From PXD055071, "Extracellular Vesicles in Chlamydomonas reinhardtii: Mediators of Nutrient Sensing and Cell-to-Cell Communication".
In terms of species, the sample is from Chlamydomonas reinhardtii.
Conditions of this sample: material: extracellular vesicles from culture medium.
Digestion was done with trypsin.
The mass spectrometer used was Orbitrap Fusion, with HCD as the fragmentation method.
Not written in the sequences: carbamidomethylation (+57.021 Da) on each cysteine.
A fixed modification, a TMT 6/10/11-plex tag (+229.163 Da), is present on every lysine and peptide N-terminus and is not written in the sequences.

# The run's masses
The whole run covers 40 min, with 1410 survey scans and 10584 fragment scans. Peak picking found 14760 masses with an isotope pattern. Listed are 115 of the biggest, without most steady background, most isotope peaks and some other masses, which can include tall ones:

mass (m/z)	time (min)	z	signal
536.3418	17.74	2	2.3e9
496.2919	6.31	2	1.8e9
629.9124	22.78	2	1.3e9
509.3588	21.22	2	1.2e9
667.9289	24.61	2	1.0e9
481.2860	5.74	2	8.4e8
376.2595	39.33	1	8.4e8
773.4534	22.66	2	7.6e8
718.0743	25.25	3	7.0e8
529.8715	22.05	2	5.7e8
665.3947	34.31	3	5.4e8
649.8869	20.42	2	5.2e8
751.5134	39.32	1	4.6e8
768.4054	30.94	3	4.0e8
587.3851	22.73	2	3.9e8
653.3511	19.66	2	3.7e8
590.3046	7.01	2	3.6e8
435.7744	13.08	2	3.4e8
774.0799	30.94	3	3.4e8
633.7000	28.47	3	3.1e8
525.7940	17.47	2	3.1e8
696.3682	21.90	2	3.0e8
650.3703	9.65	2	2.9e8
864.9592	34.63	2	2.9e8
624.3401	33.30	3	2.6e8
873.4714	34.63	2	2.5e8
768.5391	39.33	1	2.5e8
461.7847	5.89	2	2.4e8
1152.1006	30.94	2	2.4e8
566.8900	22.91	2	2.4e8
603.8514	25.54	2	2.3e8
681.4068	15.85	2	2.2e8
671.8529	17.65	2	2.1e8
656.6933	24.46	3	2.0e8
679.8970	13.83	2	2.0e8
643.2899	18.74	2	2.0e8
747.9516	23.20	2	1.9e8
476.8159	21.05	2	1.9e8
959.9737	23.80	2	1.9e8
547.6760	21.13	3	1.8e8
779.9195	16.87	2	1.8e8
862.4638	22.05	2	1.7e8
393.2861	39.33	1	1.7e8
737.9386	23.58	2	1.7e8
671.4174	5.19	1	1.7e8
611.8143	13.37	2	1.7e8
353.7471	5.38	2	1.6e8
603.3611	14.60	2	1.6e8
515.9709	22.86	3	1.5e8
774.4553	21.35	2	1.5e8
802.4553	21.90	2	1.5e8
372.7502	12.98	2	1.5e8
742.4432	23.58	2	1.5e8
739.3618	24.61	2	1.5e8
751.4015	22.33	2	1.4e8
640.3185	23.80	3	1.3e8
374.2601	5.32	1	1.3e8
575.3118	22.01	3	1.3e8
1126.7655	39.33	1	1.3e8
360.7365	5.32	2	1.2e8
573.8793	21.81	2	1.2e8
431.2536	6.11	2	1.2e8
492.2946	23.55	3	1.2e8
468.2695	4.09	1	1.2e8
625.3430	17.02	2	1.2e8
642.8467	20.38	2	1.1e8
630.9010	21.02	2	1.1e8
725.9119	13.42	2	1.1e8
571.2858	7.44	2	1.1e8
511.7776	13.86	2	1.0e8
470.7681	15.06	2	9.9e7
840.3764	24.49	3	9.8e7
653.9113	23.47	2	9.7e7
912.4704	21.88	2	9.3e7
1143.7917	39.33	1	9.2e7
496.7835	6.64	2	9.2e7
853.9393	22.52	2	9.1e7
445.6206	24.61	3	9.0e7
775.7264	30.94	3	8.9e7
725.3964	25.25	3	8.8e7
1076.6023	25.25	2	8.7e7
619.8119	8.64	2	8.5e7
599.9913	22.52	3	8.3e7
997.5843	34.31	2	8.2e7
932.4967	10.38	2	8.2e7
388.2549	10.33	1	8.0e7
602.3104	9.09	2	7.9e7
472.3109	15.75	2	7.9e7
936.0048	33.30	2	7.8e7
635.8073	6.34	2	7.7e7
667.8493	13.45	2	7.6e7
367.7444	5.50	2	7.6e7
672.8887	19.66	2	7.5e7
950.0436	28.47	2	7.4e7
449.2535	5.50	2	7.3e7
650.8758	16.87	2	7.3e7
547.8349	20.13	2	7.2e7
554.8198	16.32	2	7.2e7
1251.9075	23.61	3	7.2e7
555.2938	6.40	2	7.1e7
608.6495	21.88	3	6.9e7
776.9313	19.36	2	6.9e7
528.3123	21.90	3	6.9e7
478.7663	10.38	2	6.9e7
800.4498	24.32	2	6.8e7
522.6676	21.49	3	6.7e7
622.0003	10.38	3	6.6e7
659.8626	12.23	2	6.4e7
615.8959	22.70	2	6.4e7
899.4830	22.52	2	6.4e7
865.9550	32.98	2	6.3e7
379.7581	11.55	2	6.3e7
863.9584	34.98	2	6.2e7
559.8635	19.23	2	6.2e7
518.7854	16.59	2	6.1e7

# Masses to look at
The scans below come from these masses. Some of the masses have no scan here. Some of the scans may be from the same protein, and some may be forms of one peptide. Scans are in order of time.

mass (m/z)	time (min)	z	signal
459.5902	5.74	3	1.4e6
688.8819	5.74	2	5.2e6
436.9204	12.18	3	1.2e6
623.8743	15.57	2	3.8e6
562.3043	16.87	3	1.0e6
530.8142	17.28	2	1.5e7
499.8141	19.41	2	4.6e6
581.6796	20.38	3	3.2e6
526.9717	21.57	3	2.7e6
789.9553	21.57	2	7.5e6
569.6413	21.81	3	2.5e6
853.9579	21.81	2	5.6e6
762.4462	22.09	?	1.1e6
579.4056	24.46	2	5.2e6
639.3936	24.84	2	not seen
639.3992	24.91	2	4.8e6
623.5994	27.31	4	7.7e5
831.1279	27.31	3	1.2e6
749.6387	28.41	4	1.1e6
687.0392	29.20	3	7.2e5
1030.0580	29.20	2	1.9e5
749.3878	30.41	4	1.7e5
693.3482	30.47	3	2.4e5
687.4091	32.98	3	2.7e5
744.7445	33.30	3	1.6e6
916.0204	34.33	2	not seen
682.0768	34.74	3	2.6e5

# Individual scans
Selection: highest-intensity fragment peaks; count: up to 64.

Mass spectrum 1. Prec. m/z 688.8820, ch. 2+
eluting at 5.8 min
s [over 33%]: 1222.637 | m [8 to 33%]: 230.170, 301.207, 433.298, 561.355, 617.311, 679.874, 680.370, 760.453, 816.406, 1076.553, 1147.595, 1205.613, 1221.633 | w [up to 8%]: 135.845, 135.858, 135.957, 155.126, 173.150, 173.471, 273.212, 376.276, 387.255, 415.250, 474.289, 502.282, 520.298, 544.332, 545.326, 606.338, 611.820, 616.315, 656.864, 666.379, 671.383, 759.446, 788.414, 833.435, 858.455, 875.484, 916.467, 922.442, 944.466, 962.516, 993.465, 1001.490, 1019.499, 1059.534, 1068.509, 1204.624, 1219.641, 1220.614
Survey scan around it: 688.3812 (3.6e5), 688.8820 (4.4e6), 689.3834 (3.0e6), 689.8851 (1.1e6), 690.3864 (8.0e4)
Rank 1: ANSDAQQGK
ID confidence: firm, 99%
Competing matches: none found
Explained peaks: 230.170: intact tag; 273.212: a1; 301.207: b1; 376.276: y1; 387.255: a2; 415.250: b2; 433.298: y2; 474.289: a3; 502.282: b3; 544.332: y3-NH3; 561.355: y3; 617.311: b4; 679.874: p-H2O++; 680.370: p-NH3++; 760.453: y5; 788.414: a6; 816.406: b6; 858.455: y6-NH3; 875.484: y6; 916.467: a7; 944.466: b7; 962.516: y7; 1001.490: b8; 1059.534: y8-NH3; 1076.553: y8

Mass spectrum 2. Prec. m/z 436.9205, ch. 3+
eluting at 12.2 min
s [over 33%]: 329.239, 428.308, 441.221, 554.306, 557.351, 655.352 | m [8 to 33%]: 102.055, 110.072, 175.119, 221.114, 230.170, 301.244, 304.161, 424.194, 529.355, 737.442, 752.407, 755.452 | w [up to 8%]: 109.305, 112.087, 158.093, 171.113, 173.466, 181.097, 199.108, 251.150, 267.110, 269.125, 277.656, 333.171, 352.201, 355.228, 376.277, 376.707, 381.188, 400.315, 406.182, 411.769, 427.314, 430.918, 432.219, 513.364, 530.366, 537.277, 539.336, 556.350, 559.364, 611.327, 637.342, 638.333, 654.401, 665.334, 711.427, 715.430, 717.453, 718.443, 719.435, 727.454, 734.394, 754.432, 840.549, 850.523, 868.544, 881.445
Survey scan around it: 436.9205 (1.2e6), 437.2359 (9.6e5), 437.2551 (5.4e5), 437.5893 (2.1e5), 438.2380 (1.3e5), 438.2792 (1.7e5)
Rank 1: VVEPTLHER
ID confidence: firm, 99%
Competing matches: none found
Explained peaks: 102.055: immonium E; 110.072: immonium H; 112.087: immonium R-NH3; 158.093: y1-NH3; 171.113: int. PT-CO; 175.119: y1; 181.097: int. PT-H2O; 199.108: int. PT; 221.114: y3++; 230.170: intact tag; 251.150: int. LH; 267.110: int. HE; 277.656: y4++; 301.244: a1; 304.161: y2; 329.239: b1; 352.201: int. TLH; 376.707: y6++; 400.315: a2; 424.194: y3-NH3; 428.308: b2; 430.918: p-H2O+++; 432.219: y7-H2O++; 441.221: y3; 529.355: a3; 537.277: y4-NH3; 539.336: b3-H2O; 554.306: y4; 557.351: b3; 637.342: y5-H2O; 638.333: y5-NH3; 654.401: b4; 655.352: y5; 727.454: a5; 734.394: y6-H2O; 737.442: b5-H2O; 752.407: y6; 755.452: b5; 850.523: b6-H2O; 868.544: b6; 881.445: y7

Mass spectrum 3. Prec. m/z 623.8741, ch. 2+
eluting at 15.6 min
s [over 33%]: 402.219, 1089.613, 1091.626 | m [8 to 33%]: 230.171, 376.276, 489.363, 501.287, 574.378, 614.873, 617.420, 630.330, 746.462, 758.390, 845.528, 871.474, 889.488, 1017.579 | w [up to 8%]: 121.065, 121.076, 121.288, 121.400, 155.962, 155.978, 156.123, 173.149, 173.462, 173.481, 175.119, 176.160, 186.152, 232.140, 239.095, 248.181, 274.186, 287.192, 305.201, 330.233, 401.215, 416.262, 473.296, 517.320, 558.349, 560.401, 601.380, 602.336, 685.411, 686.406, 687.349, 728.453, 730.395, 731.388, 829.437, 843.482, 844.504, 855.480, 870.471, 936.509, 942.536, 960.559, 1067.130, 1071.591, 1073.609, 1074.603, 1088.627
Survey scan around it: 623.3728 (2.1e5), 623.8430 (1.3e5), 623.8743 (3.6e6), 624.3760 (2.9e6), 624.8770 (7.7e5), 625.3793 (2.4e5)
Rank 1: GDVEGALK
ID confidence: firm, 99%
Competing matches: none found
Explained peaks: 230.171: intact tag; 287.192: b1; 376.276: y1; 402.219: b2; 473.296: a3; 489.363: y2; 501.287: b3; 560.401: y3; 602.336: a4; 614.873: p-H2O++; 617.420: y4; 630.330: b4; 687.349: b5; 728.453: y5-H2O; 730.395: a6; 746.462: y5; 758.390: b6; 843.482: a7; 845.528: y6; 871.474: b7; 960.559: y7

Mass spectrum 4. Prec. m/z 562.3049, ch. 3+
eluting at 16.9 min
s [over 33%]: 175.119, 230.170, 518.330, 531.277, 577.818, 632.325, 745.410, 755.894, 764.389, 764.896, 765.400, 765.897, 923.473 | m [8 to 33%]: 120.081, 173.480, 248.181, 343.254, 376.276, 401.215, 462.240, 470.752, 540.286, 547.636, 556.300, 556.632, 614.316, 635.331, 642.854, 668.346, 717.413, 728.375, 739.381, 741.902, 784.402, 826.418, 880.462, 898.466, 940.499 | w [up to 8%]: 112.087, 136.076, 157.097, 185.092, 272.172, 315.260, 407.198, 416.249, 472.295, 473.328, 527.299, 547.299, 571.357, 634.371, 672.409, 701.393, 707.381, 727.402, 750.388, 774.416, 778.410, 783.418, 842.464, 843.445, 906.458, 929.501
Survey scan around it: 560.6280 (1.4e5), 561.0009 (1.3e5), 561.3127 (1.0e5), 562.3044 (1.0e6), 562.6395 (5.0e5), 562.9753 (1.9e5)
Rank 1: WDTLPSAQRPER
ID confidence: firm, 99%
Competing matches: none found
Explained peaks: 112.087: immonium R-NH3; 157.097: int. PS-CO; 175.119: y1; 185.092: int. PS; 230.170: intact tag; 401.215: y3; 416.249: b1; 462.240: y8-NH3++; 470.752: y8++; 527.299: y9++; 531.277: b2; 540.286: y4-NH3; 556.300: p-H2O+++; 556.632: p-NH3+++; 577.818: y10++; 614.316: b3-H2O; 632.325: b3; 635.331: y11++; 642.854: b9++; 668.346: y5-NH3; 717.413: a4; 727.402: b4-H2O; 739.381: y6-NH3; 745.410: b4; 755.894: b11++; 826.418: y7-NH3; 842.464: b5; 843.445: y7; 923.473: y8-NH3; 929.501: b6; 940.499: y8

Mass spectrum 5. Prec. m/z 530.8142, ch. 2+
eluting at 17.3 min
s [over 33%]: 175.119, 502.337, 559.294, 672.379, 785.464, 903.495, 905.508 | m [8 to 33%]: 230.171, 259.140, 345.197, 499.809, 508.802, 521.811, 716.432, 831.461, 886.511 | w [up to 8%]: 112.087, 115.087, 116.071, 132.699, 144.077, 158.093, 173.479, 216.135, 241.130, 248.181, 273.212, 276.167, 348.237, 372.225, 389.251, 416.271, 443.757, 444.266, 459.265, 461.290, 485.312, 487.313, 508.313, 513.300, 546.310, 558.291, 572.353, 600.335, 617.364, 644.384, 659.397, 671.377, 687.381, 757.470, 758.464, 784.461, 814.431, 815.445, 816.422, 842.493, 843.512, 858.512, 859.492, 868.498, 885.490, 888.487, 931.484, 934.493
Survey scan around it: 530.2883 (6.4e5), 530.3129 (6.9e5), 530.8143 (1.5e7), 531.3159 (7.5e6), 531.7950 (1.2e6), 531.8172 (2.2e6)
Rank 1: DVDLITR
ID confidence: firm, 98%
Competing matches: none found
Explained peaks: 112.087: immonium R-NH3; 158.093: y1-NH3; 175.119: y1; 230.171: intact tag; 259.140: y2-NH3; 276.167: y2; 345.197: b1; 372.225: y3-NH3; 389.251: y3; 416.271: a2; 444.266: b2; 485.312: y4-NH3; 502.337: y4; 521.811: p-H2O++; 559.294: b3; 600.335: y5-NH3; 617.364: y5; 644.384: a4; 672.379: b4; 716.432: y6; 757.470: a5; 785.464: b5; 858.512: a6; 868.498: b6-H2O; 886.511: b6

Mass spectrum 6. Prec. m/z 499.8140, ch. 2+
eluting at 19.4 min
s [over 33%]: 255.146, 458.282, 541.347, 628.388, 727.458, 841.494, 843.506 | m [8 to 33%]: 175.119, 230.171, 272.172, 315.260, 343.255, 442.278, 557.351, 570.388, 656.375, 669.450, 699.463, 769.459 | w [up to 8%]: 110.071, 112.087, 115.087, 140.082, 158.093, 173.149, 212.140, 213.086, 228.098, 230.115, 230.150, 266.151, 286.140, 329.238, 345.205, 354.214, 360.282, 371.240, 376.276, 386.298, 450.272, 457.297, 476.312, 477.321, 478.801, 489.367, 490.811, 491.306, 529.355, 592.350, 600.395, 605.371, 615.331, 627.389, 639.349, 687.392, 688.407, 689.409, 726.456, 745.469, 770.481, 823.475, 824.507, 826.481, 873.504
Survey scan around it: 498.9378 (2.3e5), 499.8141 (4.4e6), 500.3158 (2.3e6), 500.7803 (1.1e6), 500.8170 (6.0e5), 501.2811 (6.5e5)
Rank 1: LDVAVPR
ID confidence: firm, 99%
Competing matches: none found
Explained peaks: 112.087: immonium R-NH3; 158.093: y1-NH3; 175.119: y1; 230.171: intact tag; 255.146: y2-NH3; 272.172: y2; 286.140: int. DVA; 315.260: a1; 343.255: b1; 354.214: y3-NH3; 371.240: y3; 442.278: y4; 458.282: b2; 490.811: p-H2O++; 491.306: p-NH3++; 529.355: a3; 541.347: y5; 557.351: b3; 600.395: a4; 628.388: b4; 639.349: y6-NH3; 656.375: y6; 699.463: a5; 727.458: b5; 824.507: b6

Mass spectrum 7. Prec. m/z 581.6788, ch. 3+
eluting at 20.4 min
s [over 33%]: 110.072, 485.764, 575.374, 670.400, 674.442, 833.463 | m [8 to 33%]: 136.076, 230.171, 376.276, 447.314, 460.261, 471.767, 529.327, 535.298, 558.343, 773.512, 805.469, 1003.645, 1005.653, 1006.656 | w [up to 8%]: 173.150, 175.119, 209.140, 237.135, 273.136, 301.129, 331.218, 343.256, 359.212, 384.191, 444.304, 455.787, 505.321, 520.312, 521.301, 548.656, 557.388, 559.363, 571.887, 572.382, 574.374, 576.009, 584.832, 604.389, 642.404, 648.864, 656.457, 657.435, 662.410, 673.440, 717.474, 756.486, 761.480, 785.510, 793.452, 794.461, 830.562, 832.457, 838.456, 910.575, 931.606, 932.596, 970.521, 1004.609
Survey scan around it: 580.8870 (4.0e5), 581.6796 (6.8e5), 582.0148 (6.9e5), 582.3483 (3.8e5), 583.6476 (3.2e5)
Rank 1: ETPLYHVVQAK
ID confidence: firm, 99%
Competing matches: none found
Explained peaks: 110.072: immonium H; 136.076: immonium Y; 209.140: int. HV-CO; 230.171: intact tag; 237.135: int. HV; 273.136: int. YH-CO; 301.129: int. YH; 331.218: a1; 359.212: b1; 376.276: y1; 447.314: y2; 455.787: y6++; 460.261: b2; 485.764: b6++; 535.298: b7++; 558.343: y3-NH3; 575.374: y3; 576.009: p-NH3+++; 584.832: b8++; 642.404: a4; 648.864: b9++; 670.400: b4; 674.442: y4; 756.486: y5-NH3; 773.512: y5; 805.469: a5; 833.463: b5; 910.575: y6; 970.521: b6

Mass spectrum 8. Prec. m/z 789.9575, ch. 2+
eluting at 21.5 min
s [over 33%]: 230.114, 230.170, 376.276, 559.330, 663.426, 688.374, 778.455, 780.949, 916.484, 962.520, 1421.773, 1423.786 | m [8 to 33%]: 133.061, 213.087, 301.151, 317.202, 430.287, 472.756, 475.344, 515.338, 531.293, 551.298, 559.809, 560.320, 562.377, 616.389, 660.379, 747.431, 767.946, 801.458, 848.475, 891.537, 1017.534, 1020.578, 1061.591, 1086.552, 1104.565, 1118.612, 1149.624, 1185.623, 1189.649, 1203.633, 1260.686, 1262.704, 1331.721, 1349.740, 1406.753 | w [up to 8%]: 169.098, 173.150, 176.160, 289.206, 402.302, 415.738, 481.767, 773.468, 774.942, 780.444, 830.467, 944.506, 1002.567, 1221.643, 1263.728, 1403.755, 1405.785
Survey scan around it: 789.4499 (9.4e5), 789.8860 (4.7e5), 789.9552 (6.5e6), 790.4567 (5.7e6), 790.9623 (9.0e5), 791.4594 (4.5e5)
Rank 1: SLEEIDTSVK
ID confidence: firm, 99%
Competing matches: none found
Explained peaks: 230.170: intact tag; 289.206: a1; 317.202: b1; 376.276: y1; 430.287: b2; 475.344: y2; 559.330: b3; 562.377: y3; 660.379: a4; 663.426: y4; 688.374: b4; 773.468: a5; 778.455: y5; 780.949: p-H2O++; 801.458: b5; 891.537: y6; 916.484: b6; 1002.567: y7-H2O; 1017.534: b7; 1020.578: y7; 1086.552: b8-H2O; 1104.565: b8; 1149.624: y8; 1185.623: b9-H2O; 1203.633: b9; 1262.704: y9

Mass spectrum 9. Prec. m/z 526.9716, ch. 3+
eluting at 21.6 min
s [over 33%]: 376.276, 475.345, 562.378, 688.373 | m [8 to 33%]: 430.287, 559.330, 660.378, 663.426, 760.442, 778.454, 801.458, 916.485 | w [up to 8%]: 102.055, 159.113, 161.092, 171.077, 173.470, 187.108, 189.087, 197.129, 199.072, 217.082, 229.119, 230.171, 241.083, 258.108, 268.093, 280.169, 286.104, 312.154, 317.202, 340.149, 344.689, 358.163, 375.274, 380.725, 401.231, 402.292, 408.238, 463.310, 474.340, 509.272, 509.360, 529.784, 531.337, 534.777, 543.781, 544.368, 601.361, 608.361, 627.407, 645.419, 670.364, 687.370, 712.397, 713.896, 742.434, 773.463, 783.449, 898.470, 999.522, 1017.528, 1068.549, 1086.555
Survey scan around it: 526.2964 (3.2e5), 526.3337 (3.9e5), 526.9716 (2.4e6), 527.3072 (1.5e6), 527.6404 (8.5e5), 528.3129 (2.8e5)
Same neutral mass as scan 8, at another charge and at about the same time. Recurring here: scan 8's b5, b6, b7, y1, y2, y3, y4 and y5.
Rank 1: SLEEIDTSVK
ID confidence: firm, 99%
Competing matches: none found
Explained peaks: 102.055: immonium E; 159.113: int. SV-CO; 161.092: int. TS-CO; 171.077: int. TS-H2O; 187.108: int. SV; 189.087: int. TS; 199.072: int. DT-H2O; 217.082: int. DT; 229.119: int. ID; 230.171: intact tag; 317.202: b1; 340.149: int. EID-H2O; 358.163: int. EID; 376.276: y1; 380.725: y5-H2O++; 402.292: a2; 430.287: b2; 475.345: y2; 531.337: a3; 544.368: y3-H2O; 559.330: b3; 562.378: y3; 645.419: y4-H2O; 660.378: a4; 663.426: y4; 670.364: b4-H2O; 688.373: b4; 760.442: y5-H2O; 773.463: a5; 778.454: y5; 783.449: b5-H2O; 801.458: b5; 898.470: b6-H2O; 916.485: b6; 999.522: b7-H2O; 1017.528: b7; 1086.555: b8-H2O

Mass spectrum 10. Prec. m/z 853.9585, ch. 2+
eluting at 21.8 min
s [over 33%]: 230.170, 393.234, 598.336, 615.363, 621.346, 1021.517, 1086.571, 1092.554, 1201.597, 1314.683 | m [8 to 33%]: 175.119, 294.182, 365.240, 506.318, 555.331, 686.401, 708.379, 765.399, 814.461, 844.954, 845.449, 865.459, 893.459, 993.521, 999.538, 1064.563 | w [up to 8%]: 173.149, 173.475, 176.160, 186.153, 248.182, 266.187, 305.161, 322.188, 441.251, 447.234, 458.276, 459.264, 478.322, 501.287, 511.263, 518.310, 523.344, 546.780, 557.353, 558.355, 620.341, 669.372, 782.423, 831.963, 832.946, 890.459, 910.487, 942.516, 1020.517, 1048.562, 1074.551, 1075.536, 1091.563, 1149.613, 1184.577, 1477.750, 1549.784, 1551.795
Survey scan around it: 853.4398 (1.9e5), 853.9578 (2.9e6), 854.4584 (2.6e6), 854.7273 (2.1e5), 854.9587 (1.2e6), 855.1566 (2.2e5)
Rank 1: YIDSGQQAPPVFR
ID confidence: firm, 99%
Competing matches: none found
Explained peaks: 175.119: y1; 230.170: intact tag; 294.182: int. PPV; 305.161: y2-NH3; 322.188: y2; 365.240: a1; 393.234: b1; 441.251: int. PPVF; 478.322: a2; 501.287: y4-NH3; 506.318: b2; 518.310: y4; 598.336: y5-NH3; 615.363: y5; 621.346: b3; 669.372: y6-NH3; 686.401: y6; 708.379: b4; 765.399: b5; 814.461: y7; 844.954: p-H2O++; 845.449: p-NH3++; 865.459: a6; 893.459: b6; 942.516: y8; 993.521: a7; 999.538: y9; 1021.517: b7; 1064.563: a8; 1074.551: b8-H2O; 1075.536: b8-NH3; 1086.571: y10; 1092.554: b8; 1184.577: y11-NH3; 1201.597: y11; 1314.683: y12

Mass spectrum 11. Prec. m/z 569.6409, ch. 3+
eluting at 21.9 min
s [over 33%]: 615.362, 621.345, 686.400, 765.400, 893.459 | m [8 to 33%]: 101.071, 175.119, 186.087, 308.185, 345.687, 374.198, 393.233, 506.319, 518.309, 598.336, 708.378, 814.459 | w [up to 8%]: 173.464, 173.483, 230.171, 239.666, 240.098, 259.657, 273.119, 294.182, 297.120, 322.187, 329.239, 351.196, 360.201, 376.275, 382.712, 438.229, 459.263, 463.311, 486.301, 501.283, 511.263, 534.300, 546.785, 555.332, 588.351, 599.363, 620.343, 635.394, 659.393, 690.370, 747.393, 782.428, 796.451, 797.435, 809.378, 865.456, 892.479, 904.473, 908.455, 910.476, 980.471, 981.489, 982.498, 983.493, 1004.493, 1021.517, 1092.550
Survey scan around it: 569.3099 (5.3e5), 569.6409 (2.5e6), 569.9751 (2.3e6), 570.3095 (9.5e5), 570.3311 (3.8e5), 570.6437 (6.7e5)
The same neutral mass as scan 10, in a different charge state and at about the same time. The peaks in common include that scan's b7, b8, y1, y2, y4, y5, y6 and y7.
Rank 1: YIDSGQQAPPVFR
ID confidence: firm, 99%
Competing matches: none found
Explained peaks: 101.071: immonium Q; 175.119: y1; 186.087: int. GQ; 230.171: intact tag; 259.657: y4++; 273.119: int. SGQ; 294.182: int. PPV; 308.185: y5++; 322.187: y2; 393.233: b1; 501.283: y4-NH3; 506.319: b2; 518.309: y4; 598.336: y5-NH3; 615.362: y5; 621.345: b3; 686.400: y6; 690.370: b4-H2O; 708.378: b4; 747.393: b5-H2O; 765.400: b5; 797.435: y7-NH3; 814.459: y7; 893.459: b6; 1004.493: b7-NH3; 1021.517: b7; 1092.550: b8

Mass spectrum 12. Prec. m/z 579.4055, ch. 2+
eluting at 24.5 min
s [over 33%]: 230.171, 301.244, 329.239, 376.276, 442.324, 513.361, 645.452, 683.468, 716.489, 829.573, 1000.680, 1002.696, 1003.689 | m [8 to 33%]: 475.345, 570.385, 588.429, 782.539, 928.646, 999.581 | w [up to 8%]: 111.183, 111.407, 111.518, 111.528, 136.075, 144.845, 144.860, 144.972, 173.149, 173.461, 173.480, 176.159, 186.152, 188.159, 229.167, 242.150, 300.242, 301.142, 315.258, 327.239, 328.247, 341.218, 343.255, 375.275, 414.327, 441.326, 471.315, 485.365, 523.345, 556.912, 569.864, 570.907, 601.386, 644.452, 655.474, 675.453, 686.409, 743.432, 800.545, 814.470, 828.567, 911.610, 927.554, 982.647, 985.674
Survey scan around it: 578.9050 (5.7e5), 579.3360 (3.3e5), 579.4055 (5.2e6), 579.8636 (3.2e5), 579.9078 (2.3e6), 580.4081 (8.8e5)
Rank 1: VIAGIVK
ID confidence: firm, 99%
Competing matches: none found
Explained peaks: 230.171: intact tag; 242.150: int. IAG; 301.244: a1; 329.239: b1; 341.218: int. AGIV; 376.276: y1; 414.327: a2; 442.324: b2; 475.345: y2; 485.365: a3; 513.361: b3; 570.385: b4; 588.429: y3; 645.452: y4; 655.474: a5; 683.468: b5; 716.489: y5; 782.539: b6; 829.573: y6

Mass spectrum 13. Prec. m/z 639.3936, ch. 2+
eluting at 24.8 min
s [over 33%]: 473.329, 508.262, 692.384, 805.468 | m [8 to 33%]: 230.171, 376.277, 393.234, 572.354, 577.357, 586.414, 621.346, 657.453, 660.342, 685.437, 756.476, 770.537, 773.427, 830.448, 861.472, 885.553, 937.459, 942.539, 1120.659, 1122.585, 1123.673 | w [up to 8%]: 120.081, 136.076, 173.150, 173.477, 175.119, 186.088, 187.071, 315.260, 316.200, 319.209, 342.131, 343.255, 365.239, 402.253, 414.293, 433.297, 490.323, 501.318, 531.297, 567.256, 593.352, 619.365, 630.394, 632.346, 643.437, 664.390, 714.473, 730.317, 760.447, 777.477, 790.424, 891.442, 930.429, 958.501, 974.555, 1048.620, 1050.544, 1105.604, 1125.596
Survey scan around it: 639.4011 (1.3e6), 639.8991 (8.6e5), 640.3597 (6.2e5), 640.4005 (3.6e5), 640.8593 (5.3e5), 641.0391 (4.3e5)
Rank 1: YDLAIPK
ID confidence: good, 90%
Competing matches: none found
Explained peaks: 136.076: immonium Y; 230.171: intact tag; 365.239: a1; 376.277: y1; 393.234: b1; 473.329: y2; 508.262: b2; 586.414: y3; 593.352: a3; 621.346: b3; 630.394: p-H2O++; 657.453: y4; 664.390: a4; 692.384: b4; 770.537: y5; 777.477: a5; 805.468: b5
Likely co-fragmented peptide: ALYPEDASIYDNYR/3 at m/z 640.32, with 175.119: y1; 414.293: b2; 567.256: y4; 577.357: b3; 730.317: y5; 930.429: y7

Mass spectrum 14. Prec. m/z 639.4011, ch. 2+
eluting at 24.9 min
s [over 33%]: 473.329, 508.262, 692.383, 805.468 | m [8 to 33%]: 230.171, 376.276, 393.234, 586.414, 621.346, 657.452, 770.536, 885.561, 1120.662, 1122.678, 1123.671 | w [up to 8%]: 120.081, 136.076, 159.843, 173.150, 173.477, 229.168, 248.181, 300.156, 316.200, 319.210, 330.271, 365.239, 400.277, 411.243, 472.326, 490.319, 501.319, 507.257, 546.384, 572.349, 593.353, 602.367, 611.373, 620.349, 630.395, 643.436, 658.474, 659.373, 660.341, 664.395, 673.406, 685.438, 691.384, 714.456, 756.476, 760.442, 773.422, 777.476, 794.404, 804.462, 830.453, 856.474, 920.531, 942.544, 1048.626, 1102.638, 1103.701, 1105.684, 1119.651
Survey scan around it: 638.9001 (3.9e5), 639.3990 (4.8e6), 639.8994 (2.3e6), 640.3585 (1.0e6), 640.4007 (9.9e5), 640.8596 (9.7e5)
Same precursor as scan 13 and at about the same time. Recurring here: scan 13's b3, b4, b5, y1, y2, y3, y4 and y5.
Rank 1: YDLAIPK
ID confidence: firm, 99%
Competing matches: none found
Explained peaks: 136.076: immonium Y; 230.171: intact tag; 300.156: int. DLA; 365.239: a1; 376.276: y1; 393.234: b1; 473.329: y2; 508.262: b2; 586.414: y3; 593.353: a3; 621.346: b3; 630.395: p-H2O++; 657.452: y4; 692.383: b4; 770.536: y5; 777.476: a5; 805.468: b5; 885.561: y6

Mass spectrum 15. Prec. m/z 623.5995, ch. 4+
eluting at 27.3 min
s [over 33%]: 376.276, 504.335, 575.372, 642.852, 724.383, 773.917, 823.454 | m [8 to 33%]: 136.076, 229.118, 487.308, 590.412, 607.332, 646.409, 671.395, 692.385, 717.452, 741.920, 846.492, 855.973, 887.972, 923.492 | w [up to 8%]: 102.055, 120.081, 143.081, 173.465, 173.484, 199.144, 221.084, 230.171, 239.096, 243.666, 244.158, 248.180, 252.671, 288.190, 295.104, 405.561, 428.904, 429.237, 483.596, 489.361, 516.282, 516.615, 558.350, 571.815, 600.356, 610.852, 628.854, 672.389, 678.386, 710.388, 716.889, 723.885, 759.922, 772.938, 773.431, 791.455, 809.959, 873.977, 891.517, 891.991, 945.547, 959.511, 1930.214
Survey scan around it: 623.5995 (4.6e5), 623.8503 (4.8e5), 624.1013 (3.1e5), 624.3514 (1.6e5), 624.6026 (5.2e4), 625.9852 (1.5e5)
Rank 1: AAQLRPEM(+15.99)AAYVVEAAAQK
ID confidence: firm, 99%
Competing matches: none found
Explained peaks: 102.055: immonium E; 136.076: immonium Y; 143.081: int. AA; 199.144: int. VV; 229.118: int. VE; 230.171: intact tag; 244.158: y2-NH3++; 252.671: y2++; 288.190: y3++; 376.276: y1; 487.308: y2-NH3; 504.335: y2; 558.350: y3-NH3; 571.815: b8++; 575.372: y3; 607.332: b9++; 642.852: b10++; 646.409: y4; 717.452: y5; 724.383: b11++; 773.917: b12++; 823.454: b13++; 846.492: y6; 887.972: b14++; 923.492: b15++

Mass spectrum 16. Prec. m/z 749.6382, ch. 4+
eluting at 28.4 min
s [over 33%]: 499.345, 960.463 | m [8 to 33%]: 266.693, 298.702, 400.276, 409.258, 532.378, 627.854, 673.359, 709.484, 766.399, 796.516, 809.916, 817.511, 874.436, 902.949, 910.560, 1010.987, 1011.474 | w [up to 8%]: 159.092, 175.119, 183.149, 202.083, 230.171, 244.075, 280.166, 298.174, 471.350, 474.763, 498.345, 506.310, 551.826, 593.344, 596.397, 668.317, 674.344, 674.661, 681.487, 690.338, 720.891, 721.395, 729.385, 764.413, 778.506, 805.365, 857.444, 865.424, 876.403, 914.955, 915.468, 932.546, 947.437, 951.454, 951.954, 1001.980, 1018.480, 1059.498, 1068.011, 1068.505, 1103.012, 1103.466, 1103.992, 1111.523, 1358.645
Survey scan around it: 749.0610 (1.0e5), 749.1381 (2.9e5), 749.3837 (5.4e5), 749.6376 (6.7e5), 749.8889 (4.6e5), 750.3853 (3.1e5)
Rank 1: GLVPLSNTNGESWCM(+15.99)GLDGLDKR selected as M+2
ID confidence: fair, 75%
Competing matches: GLVPLSNTNGESW(+15.99)CMGLDGLDKR selected as M+2, speculative, 20%
Explained peaks under the best match: 159.092: immonium W; 175.119: y1; 202.083: int. SN; 230.171: intact tag; 266.693: y2++; 280.166: int. PLS-H2O; 298.174: int. PLS; 400.276: b2; 409.258: y5++; 471.350: a3; 499.345: b3; 532.378: y2; 551.826: y8++; 596.397: b4; 681.487: a5; 709.484: b5; 778.506: b6-H2O; 796.516: b6; 817.511: y5; 865.424: y21+++; 910.560: b7; 932.546: y6

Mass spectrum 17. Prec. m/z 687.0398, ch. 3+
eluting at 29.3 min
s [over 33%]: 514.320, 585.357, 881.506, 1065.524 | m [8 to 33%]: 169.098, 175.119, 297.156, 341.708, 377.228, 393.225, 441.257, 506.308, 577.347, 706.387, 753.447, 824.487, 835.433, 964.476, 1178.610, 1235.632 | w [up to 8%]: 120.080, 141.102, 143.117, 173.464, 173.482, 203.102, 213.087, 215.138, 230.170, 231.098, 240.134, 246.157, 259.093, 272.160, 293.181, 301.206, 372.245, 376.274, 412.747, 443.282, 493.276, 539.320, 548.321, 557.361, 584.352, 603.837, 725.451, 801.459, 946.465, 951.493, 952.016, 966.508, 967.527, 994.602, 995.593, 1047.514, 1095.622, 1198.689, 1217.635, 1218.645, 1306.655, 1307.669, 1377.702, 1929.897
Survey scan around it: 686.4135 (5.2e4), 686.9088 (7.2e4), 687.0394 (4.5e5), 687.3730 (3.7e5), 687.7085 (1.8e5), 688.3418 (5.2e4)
Rank 1: AAAAAPAAGLTEEEALFAR
ID confidence: firm, 99%
Competing matches: none found
Explained peaks: 120.080: immonium F; 141.102: int. AP-CO; 169.098: int. AP; 175.119: y1; 203.102: int. TE-CO; 213.087: int. TE-H2O; 215.138: int. LT; 230.170: intact tag; 231.098: int. TE; 240.134: int. AAP; 246.157: y2; 259.093: int. EE; 272.160: int. GLT; 297.156: int. PAAG; 301.206: b1; 372.245: b2; 393.225: y3; 443.282: b3; 506.308: y4; 514.320: b4; 557.361: a5; 577.347: y5; 585.357: b5; 706.387: y6; 725.451: a7; 753.447: b7; 824.487: b8; 835.433: y7; 881.506: b9; 946.465: y8-H2O; 964.476: y8; 1047.514: y9-H2O; 1065.524: y9; 1178.610: y10; 1235.632: y11; 1306.655: y12; 1307.669: y12 iso1; 1377.702: y13

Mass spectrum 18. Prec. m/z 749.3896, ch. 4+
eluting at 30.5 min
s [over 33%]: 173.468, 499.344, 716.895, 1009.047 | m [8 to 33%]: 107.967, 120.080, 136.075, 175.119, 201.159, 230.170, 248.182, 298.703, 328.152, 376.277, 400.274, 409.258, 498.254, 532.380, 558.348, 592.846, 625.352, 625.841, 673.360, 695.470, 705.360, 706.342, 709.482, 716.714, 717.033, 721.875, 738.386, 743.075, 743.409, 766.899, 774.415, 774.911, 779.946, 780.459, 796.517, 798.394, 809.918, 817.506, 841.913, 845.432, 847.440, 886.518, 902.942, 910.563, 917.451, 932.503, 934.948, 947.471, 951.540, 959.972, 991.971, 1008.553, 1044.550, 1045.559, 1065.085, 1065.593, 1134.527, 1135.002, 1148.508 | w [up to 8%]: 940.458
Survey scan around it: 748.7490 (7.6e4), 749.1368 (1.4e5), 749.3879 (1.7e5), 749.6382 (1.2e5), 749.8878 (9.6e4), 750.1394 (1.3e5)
Rank 1: GLVPLSNTNGESWCM(+15.99)GLDGLDKR selected as M+1
ID confidence: firm, 98%
Competing matches: none found
Explained peaks: 175.119: y1; 230.170: intact tag; 400.274: b2; 409.258: y5++; 499.344: b3; 532.380: y2; 625.352: y9++; 673.360: y10-CH4SO++; 705.360: y10++; 709.482: b5; 796.517: b6; 798.394: y11++; 809.918: y12-CH4SO++; 817.506: y5; 841.913: y12++; 902.942: y14-CH4SO++; 910.563: b7; 934.948: y14++; 959.972: y15-CH4SO++; 991.971: y15++; 1134.527: y18-NH3++

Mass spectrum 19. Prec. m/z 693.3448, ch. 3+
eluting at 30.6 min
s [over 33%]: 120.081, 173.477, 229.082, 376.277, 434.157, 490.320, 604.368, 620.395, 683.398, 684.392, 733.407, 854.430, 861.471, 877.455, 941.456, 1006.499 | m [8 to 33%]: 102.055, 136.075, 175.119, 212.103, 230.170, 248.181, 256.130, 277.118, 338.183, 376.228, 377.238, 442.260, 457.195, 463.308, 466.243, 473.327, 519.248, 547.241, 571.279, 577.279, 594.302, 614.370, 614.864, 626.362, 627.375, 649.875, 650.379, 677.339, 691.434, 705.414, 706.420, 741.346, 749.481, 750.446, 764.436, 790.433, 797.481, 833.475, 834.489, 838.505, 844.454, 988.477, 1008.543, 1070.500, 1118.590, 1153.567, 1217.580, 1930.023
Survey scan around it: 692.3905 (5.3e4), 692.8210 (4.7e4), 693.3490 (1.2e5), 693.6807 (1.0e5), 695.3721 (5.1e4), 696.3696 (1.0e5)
Rank 1: FLNEQFESLM(+15.99)QQYR
ID confidence: firm, 99%
Competing matches: none found
Explained peaks: 102.055: immonium E; 120.081: immonium F; 136.075: immonium Y; 175.119: y1; 230.170: intact tag; 338.183: y2; 377.238: b1; 466.243: y3; 490.320: b2; 577.279: y4-NH3; 594.302: y4; 604.368: b3; 677.339: y5-CH4SO; 705.414: a4; 733.407: b4; 741.346: y5; 833.475: a5; 844.454: b5-NH3; 854.430: y6; 861.471: b5; 877.455: y7-CH4SO; 941.456: y7; 1006.499: y8-CH4SO; 1008.543: b6; 1070.500: y8; 1153.567: y9-CH4SO; 1217.580: y9

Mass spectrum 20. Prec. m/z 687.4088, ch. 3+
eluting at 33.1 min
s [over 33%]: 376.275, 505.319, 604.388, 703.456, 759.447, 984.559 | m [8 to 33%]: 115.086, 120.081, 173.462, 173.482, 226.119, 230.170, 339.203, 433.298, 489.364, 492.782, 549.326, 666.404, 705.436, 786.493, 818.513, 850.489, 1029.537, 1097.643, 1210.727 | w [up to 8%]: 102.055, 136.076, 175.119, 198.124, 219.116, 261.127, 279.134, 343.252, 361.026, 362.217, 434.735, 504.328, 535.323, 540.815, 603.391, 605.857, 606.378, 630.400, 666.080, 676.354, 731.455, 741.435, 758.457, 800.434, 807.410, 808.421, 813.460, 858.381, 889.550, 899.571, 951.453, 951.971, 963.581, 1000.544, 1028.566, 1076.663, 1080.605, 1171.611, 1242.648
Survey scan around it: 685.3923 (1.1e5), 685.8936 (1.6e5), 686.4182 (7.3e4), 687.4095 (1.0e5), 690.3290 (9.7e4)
Rank 1: LVSTEPQLLM(+15.99)VVEK
ID confidence: firm, 99%
Competing matches: none found
Explained peaks: 102.055: immonium E; 198.124: int. PQ-CO; 226.119: int. PQ; 230.170: intact tag; 261.127: int. LM(+15.99); 339.203: int. PQL; 343.252: b1; 376.275: y1; 505.319: y2; 604.388: y3; 630.400: b4; 666.080: p-CH4SO+++; 703.456: y4; 731.455: a5; 741.435: b5-H2O; 759.447: b5; 786.493: y5-CH4SO; 850.489: y5; 963.581: y6; 984.559: b7; 1076.663: y7; 1097.643: b8; 1210.727: b9

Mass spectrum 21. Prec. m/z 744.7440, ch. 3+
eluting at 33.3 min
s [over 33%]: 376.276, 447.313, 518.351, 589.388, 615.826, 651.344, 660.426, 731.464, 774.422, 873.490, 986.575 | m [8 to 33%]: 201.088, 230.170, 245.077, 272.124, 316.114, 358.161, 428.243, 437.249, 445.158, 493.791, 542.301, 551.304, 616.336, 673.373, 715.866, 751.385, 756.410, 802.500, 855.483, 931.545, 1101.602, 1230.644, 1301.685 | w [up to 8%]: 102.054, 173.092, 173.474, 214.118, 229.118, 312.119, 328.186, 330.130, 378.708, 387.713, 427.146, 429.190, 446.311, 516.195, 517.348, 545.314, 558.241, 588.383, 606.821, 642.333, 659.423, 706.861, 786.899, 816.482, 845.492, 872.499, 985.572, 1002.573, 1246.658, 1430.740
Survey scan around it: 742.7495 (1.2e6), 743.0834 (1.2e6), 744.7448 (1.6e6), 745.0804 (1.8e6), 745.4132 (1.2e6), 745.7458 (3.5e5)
Rank 1: VSEAGTVIDEAEAAAAAAK
ID confidence: firm, 99%
Competing matches: none found
Explained peaks: 102.054: immonium E; 173.092: int. EA-CO; 201.088: int. EA; 214.118: int. AAA; 229.118: int. ID; 230.170: intact tag; 245.077: int. DE; 272.124: int. AEA; 312.119: int. EAE-H2O; 316.114: int. DEA; 328.186: int. VID; 330.130: int. EAE; 358.161: int. IDE; 376.276: y1; 445.158: int. DEAE; 447.313: y2; 518.351: y3; 545.314: b3; 589.388: y4; 660.426: y5; 673.373: b5; 731.464: y6; 756.410: b6-H2O; 774.422: b6; 802.500: y7; 845.492: a7; 855.483: b7-H2O; 873.490: b7; 931.545: y8; 986.575: b8; 1002.573: y9; 1101.602: b9; 1230.644: b10; 1246.658: y11; 1301.685: b11

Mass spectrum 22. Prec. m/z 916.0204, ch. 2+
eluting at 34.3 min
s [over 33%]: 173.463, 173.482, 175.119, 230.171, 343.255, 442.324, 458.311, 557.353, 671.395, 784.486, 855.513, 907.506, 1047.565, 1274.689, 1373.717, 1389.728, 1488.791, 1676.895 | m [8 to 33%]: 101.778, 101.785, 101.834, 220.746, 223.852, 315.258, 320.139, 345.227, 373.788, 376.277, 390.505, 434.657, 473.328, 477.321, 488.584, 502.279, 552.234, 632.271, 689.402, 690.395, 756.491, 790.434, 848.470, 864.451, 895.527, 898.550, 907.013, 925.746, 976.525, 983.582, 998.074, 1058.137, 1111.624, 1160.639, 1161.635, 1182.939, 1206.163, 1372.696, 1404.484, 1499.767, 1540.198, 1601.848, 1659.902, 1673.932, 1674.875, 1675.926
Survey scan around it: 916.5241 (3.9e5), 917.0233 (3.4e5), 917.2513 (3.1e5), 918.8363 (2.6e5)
Rank 1: LVDNLAQQFDIVAR
ID confidence: firm, 99%
Competing matches: none found
Explained peaks: 175.119: y1; 230.171: intact tag; 315.258: a1; 343.255: b1; 345.227: y3; 442.324: b2; 458.311: y4; 557.353: b3; 671.395: b4; 784.486: b5; 848.470: y7; 855.513: b6; 907.013: p-H2O++; 907.506: p-NH3++; 976.525: y8; 983.582: b7; 1047.565: y9; 1111.624: b8; 1160.639: y10; 1161.635: y10 iso1; 1274.689: y11; 1372.696: y12-NH3; 1373.717: b10; 1389.728: y12; 1488.791: y13

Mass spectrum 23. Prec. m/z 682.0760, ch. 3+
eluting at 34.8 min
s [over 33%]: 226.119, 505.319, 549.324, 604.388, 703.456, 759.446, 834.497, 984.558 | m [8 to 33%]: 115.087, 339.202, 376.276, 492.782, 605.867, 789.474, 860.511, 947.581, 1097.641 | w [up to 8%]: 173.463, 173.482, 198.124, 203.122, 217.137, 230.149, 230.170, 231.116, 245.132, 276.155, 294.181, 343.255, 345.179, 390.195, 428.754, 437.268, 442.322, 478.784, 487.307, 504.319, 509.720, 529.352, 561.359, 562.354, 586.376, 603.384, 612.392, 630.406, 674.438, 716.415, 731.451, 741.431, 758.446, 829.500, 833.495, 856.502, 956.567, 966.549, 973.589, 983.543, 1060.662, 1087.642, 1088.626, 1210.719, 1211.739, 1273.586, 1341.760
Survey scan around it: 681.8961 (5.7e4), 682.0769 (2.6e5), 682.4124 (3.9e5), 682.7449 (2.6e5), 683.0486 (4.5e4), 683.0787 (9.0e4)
Compared with scan 20, this peptide measures about 16.00 Da lighter. The peaks in common include that scan's b5, b7, b8, b9, y1, y2, y3 and y4. Shifted by that mass: scan 20's y5 to 834.497, y6 to 947.581, y7 to 1060.662.
Rank 1: LVSTEPQLLMVVEK
ID confidence: firm, 99%
Competing matches: none found
Explained peaks: 198.124: int. PQ-CO; 203.122: int. MV-CO; 217.137: int. LM-CO; 226.119: int. PQ; 230.170: intact tag; 231.116: int. MV; 245.132: int. LM; 294.181: y3-NH3++; 339.202: int. PQL; 343.255: b1; 376.276: y1; 442.322: b2; 487.307: y2-H2O; 505.319: y2; 529.352: b3; 586.376: y3-H2O; 604.388: y3; 612.392: b4-H2O; 630.406: b4; 703.456: y4; 731.451: a5; 741.431: b5-H2O; 759.446: b5; 834.497: y5; 856.502: b6; 947.581: y6; 956.567: a7; 966.549: b7-H2O; 984.558: b7; 1060.662: y7; 1097.641: b8; 1210.719: b9; 1341.760: b10

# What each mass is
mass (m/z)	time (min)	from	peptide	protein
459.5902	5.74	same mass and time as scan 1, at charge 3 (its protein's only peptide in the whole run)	ANSDAQQGK	ALDCHL (rests on one peptide)
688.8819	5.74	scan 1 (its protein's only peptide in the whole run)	ANSDAQQGK	ALDCHL (rests on one peptide)
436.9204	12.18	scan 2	VVEPTLHER	Uncharacterized protein (A0A2K3DN83)
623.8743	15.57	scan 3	GDVEGALK	Uncharacterized protein (A0A2K3DN83)
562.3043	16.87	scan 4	WDTLPSAQRPER	3-isopropylmalate dehydrogenase (A8I7N8)
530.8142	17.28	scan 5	DVDLITR	Uncharacterized protein (A0A2K3DN83)
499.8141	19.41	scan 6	LDVAVPR	PAS domain-containing protein (A0A2K3DGM5)
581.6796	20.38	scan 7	ETPLYHVVQAK	Uncharacterized protein (A0A2K3DN83)
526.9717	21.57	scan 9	SLEEIDTSVK	PAS domain-containing protein (A0A2K3DGM5)
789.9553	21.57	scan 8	SLEEIDTSVK	PAS domain-containing protein (A0A2K3DGM5)
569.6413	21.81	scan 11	YIDSGQQAPPVFR	PAS domain-containing protein (A0A2K3DGM5)
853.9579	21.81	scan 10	YIDSGQQAPPVFR	PAS domain-containing protein (A0A2K3DGM5)
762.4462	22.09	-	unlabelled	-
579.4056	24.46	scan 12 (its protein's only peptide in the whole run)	VIAGIVK	Malonyl-CoA:ACP transacylase (MAT) domain-containing protein (A0A2K3CY26) (rests on one peptide)
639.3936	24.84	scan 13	YDLAIPK	3-isopropylmalate dehydrogenase (A8I7N8)
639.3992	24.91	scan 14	YDLAIPK	3-isopropylmalate dehydrogenase (A8I7N8)
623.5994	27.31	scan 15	AAQLRPEM(+15.99)AAYVVEAAAQK	Uncharacterized protein (A0A2K3DN83)
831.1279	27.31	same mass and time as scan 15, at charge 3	AAQLRPEM(+15.99)AAYVVEAAAQK	Uncharacterized protein (A0A2K3DN83)
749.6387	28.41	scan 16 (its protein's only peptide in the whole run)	GLVPLSNTNGESWCM(+15.99)GLDGLDKR selected as M+2 (site uncertain)	ALDCHL (rests on one peptide)
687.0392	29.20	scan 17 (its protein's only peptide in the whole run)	AAAAAPAAGLTEEEALFAR	tRNA-binding domain-containing protein (A0A2K3DJL0) (rests on one peptide)
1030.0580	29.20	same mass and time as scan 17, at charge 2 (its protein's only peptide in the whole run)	AAAAAPAAGLTEEEALFAR	tRNA-binding domain-containing protein (A0A2K3DJL0) (rests on one peptide)
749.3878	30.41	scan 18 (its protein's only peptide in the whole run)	GLVPLSNTNGESWCM(+15.99)GLDGLDKR selected as M+1	ALDCHL (rests on one peptide)
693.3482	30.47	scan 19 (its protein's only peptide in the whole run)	FLNEQFESLM(+15.99)QQYR	IFT57 (rests on one peptide)
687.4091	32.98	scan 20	LVSTEPQLLM(+15.99)VVEK	PAS domain-containing protein (A0A2K3DGM5)
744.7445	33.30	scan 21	VSEAGTVIDEAEAAAAAAK	PAS domain-containing protein (A0A2K3DGM5)
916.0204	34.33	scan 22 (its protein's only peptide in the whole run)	LVDNLAQQFDIVAR	PURA (rests on one peptide)
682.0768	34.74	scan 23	LVSTEPQLLMVVEK	PAS domain-containing protein (A0A2K3DGM5)

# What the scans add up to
- Scans 1, 16 and 18: 2 peptides of Fructose-bisphosphate aldolase 1, chloroplastic (ALDCHL, Q42690). These scans cover residues 129-151 and 348-356 of its 377 residues.
- Scans 2, 3, 5, 7 and 15: 5 peptides of Uncharacterized protein (CHLRE_06g268800v5, A0A2K3DN83). These scans cover residues 325-343, 600-610, 650-658, 713-720 and 800-806 of its 1355 residues.
- Scans 4, 13 and 14: 2 peptides of 3-isopropylmalate dehydrogenase (CHLRE_07g325400v5, A8I7N8). These scans cover residues 119-130 and 348-354 of its 400 residues.
- Scans 6, 8, 9, 10, 11, 20, 21 and 23: 5 peptides of PAS domain-containing protein (CHLRE_08g362100v5, A0A2K3DGM5). These scans cover residues 527-536, 663-675, 868-881, 1065-1083 and 1357-1363 of its 2848 residues.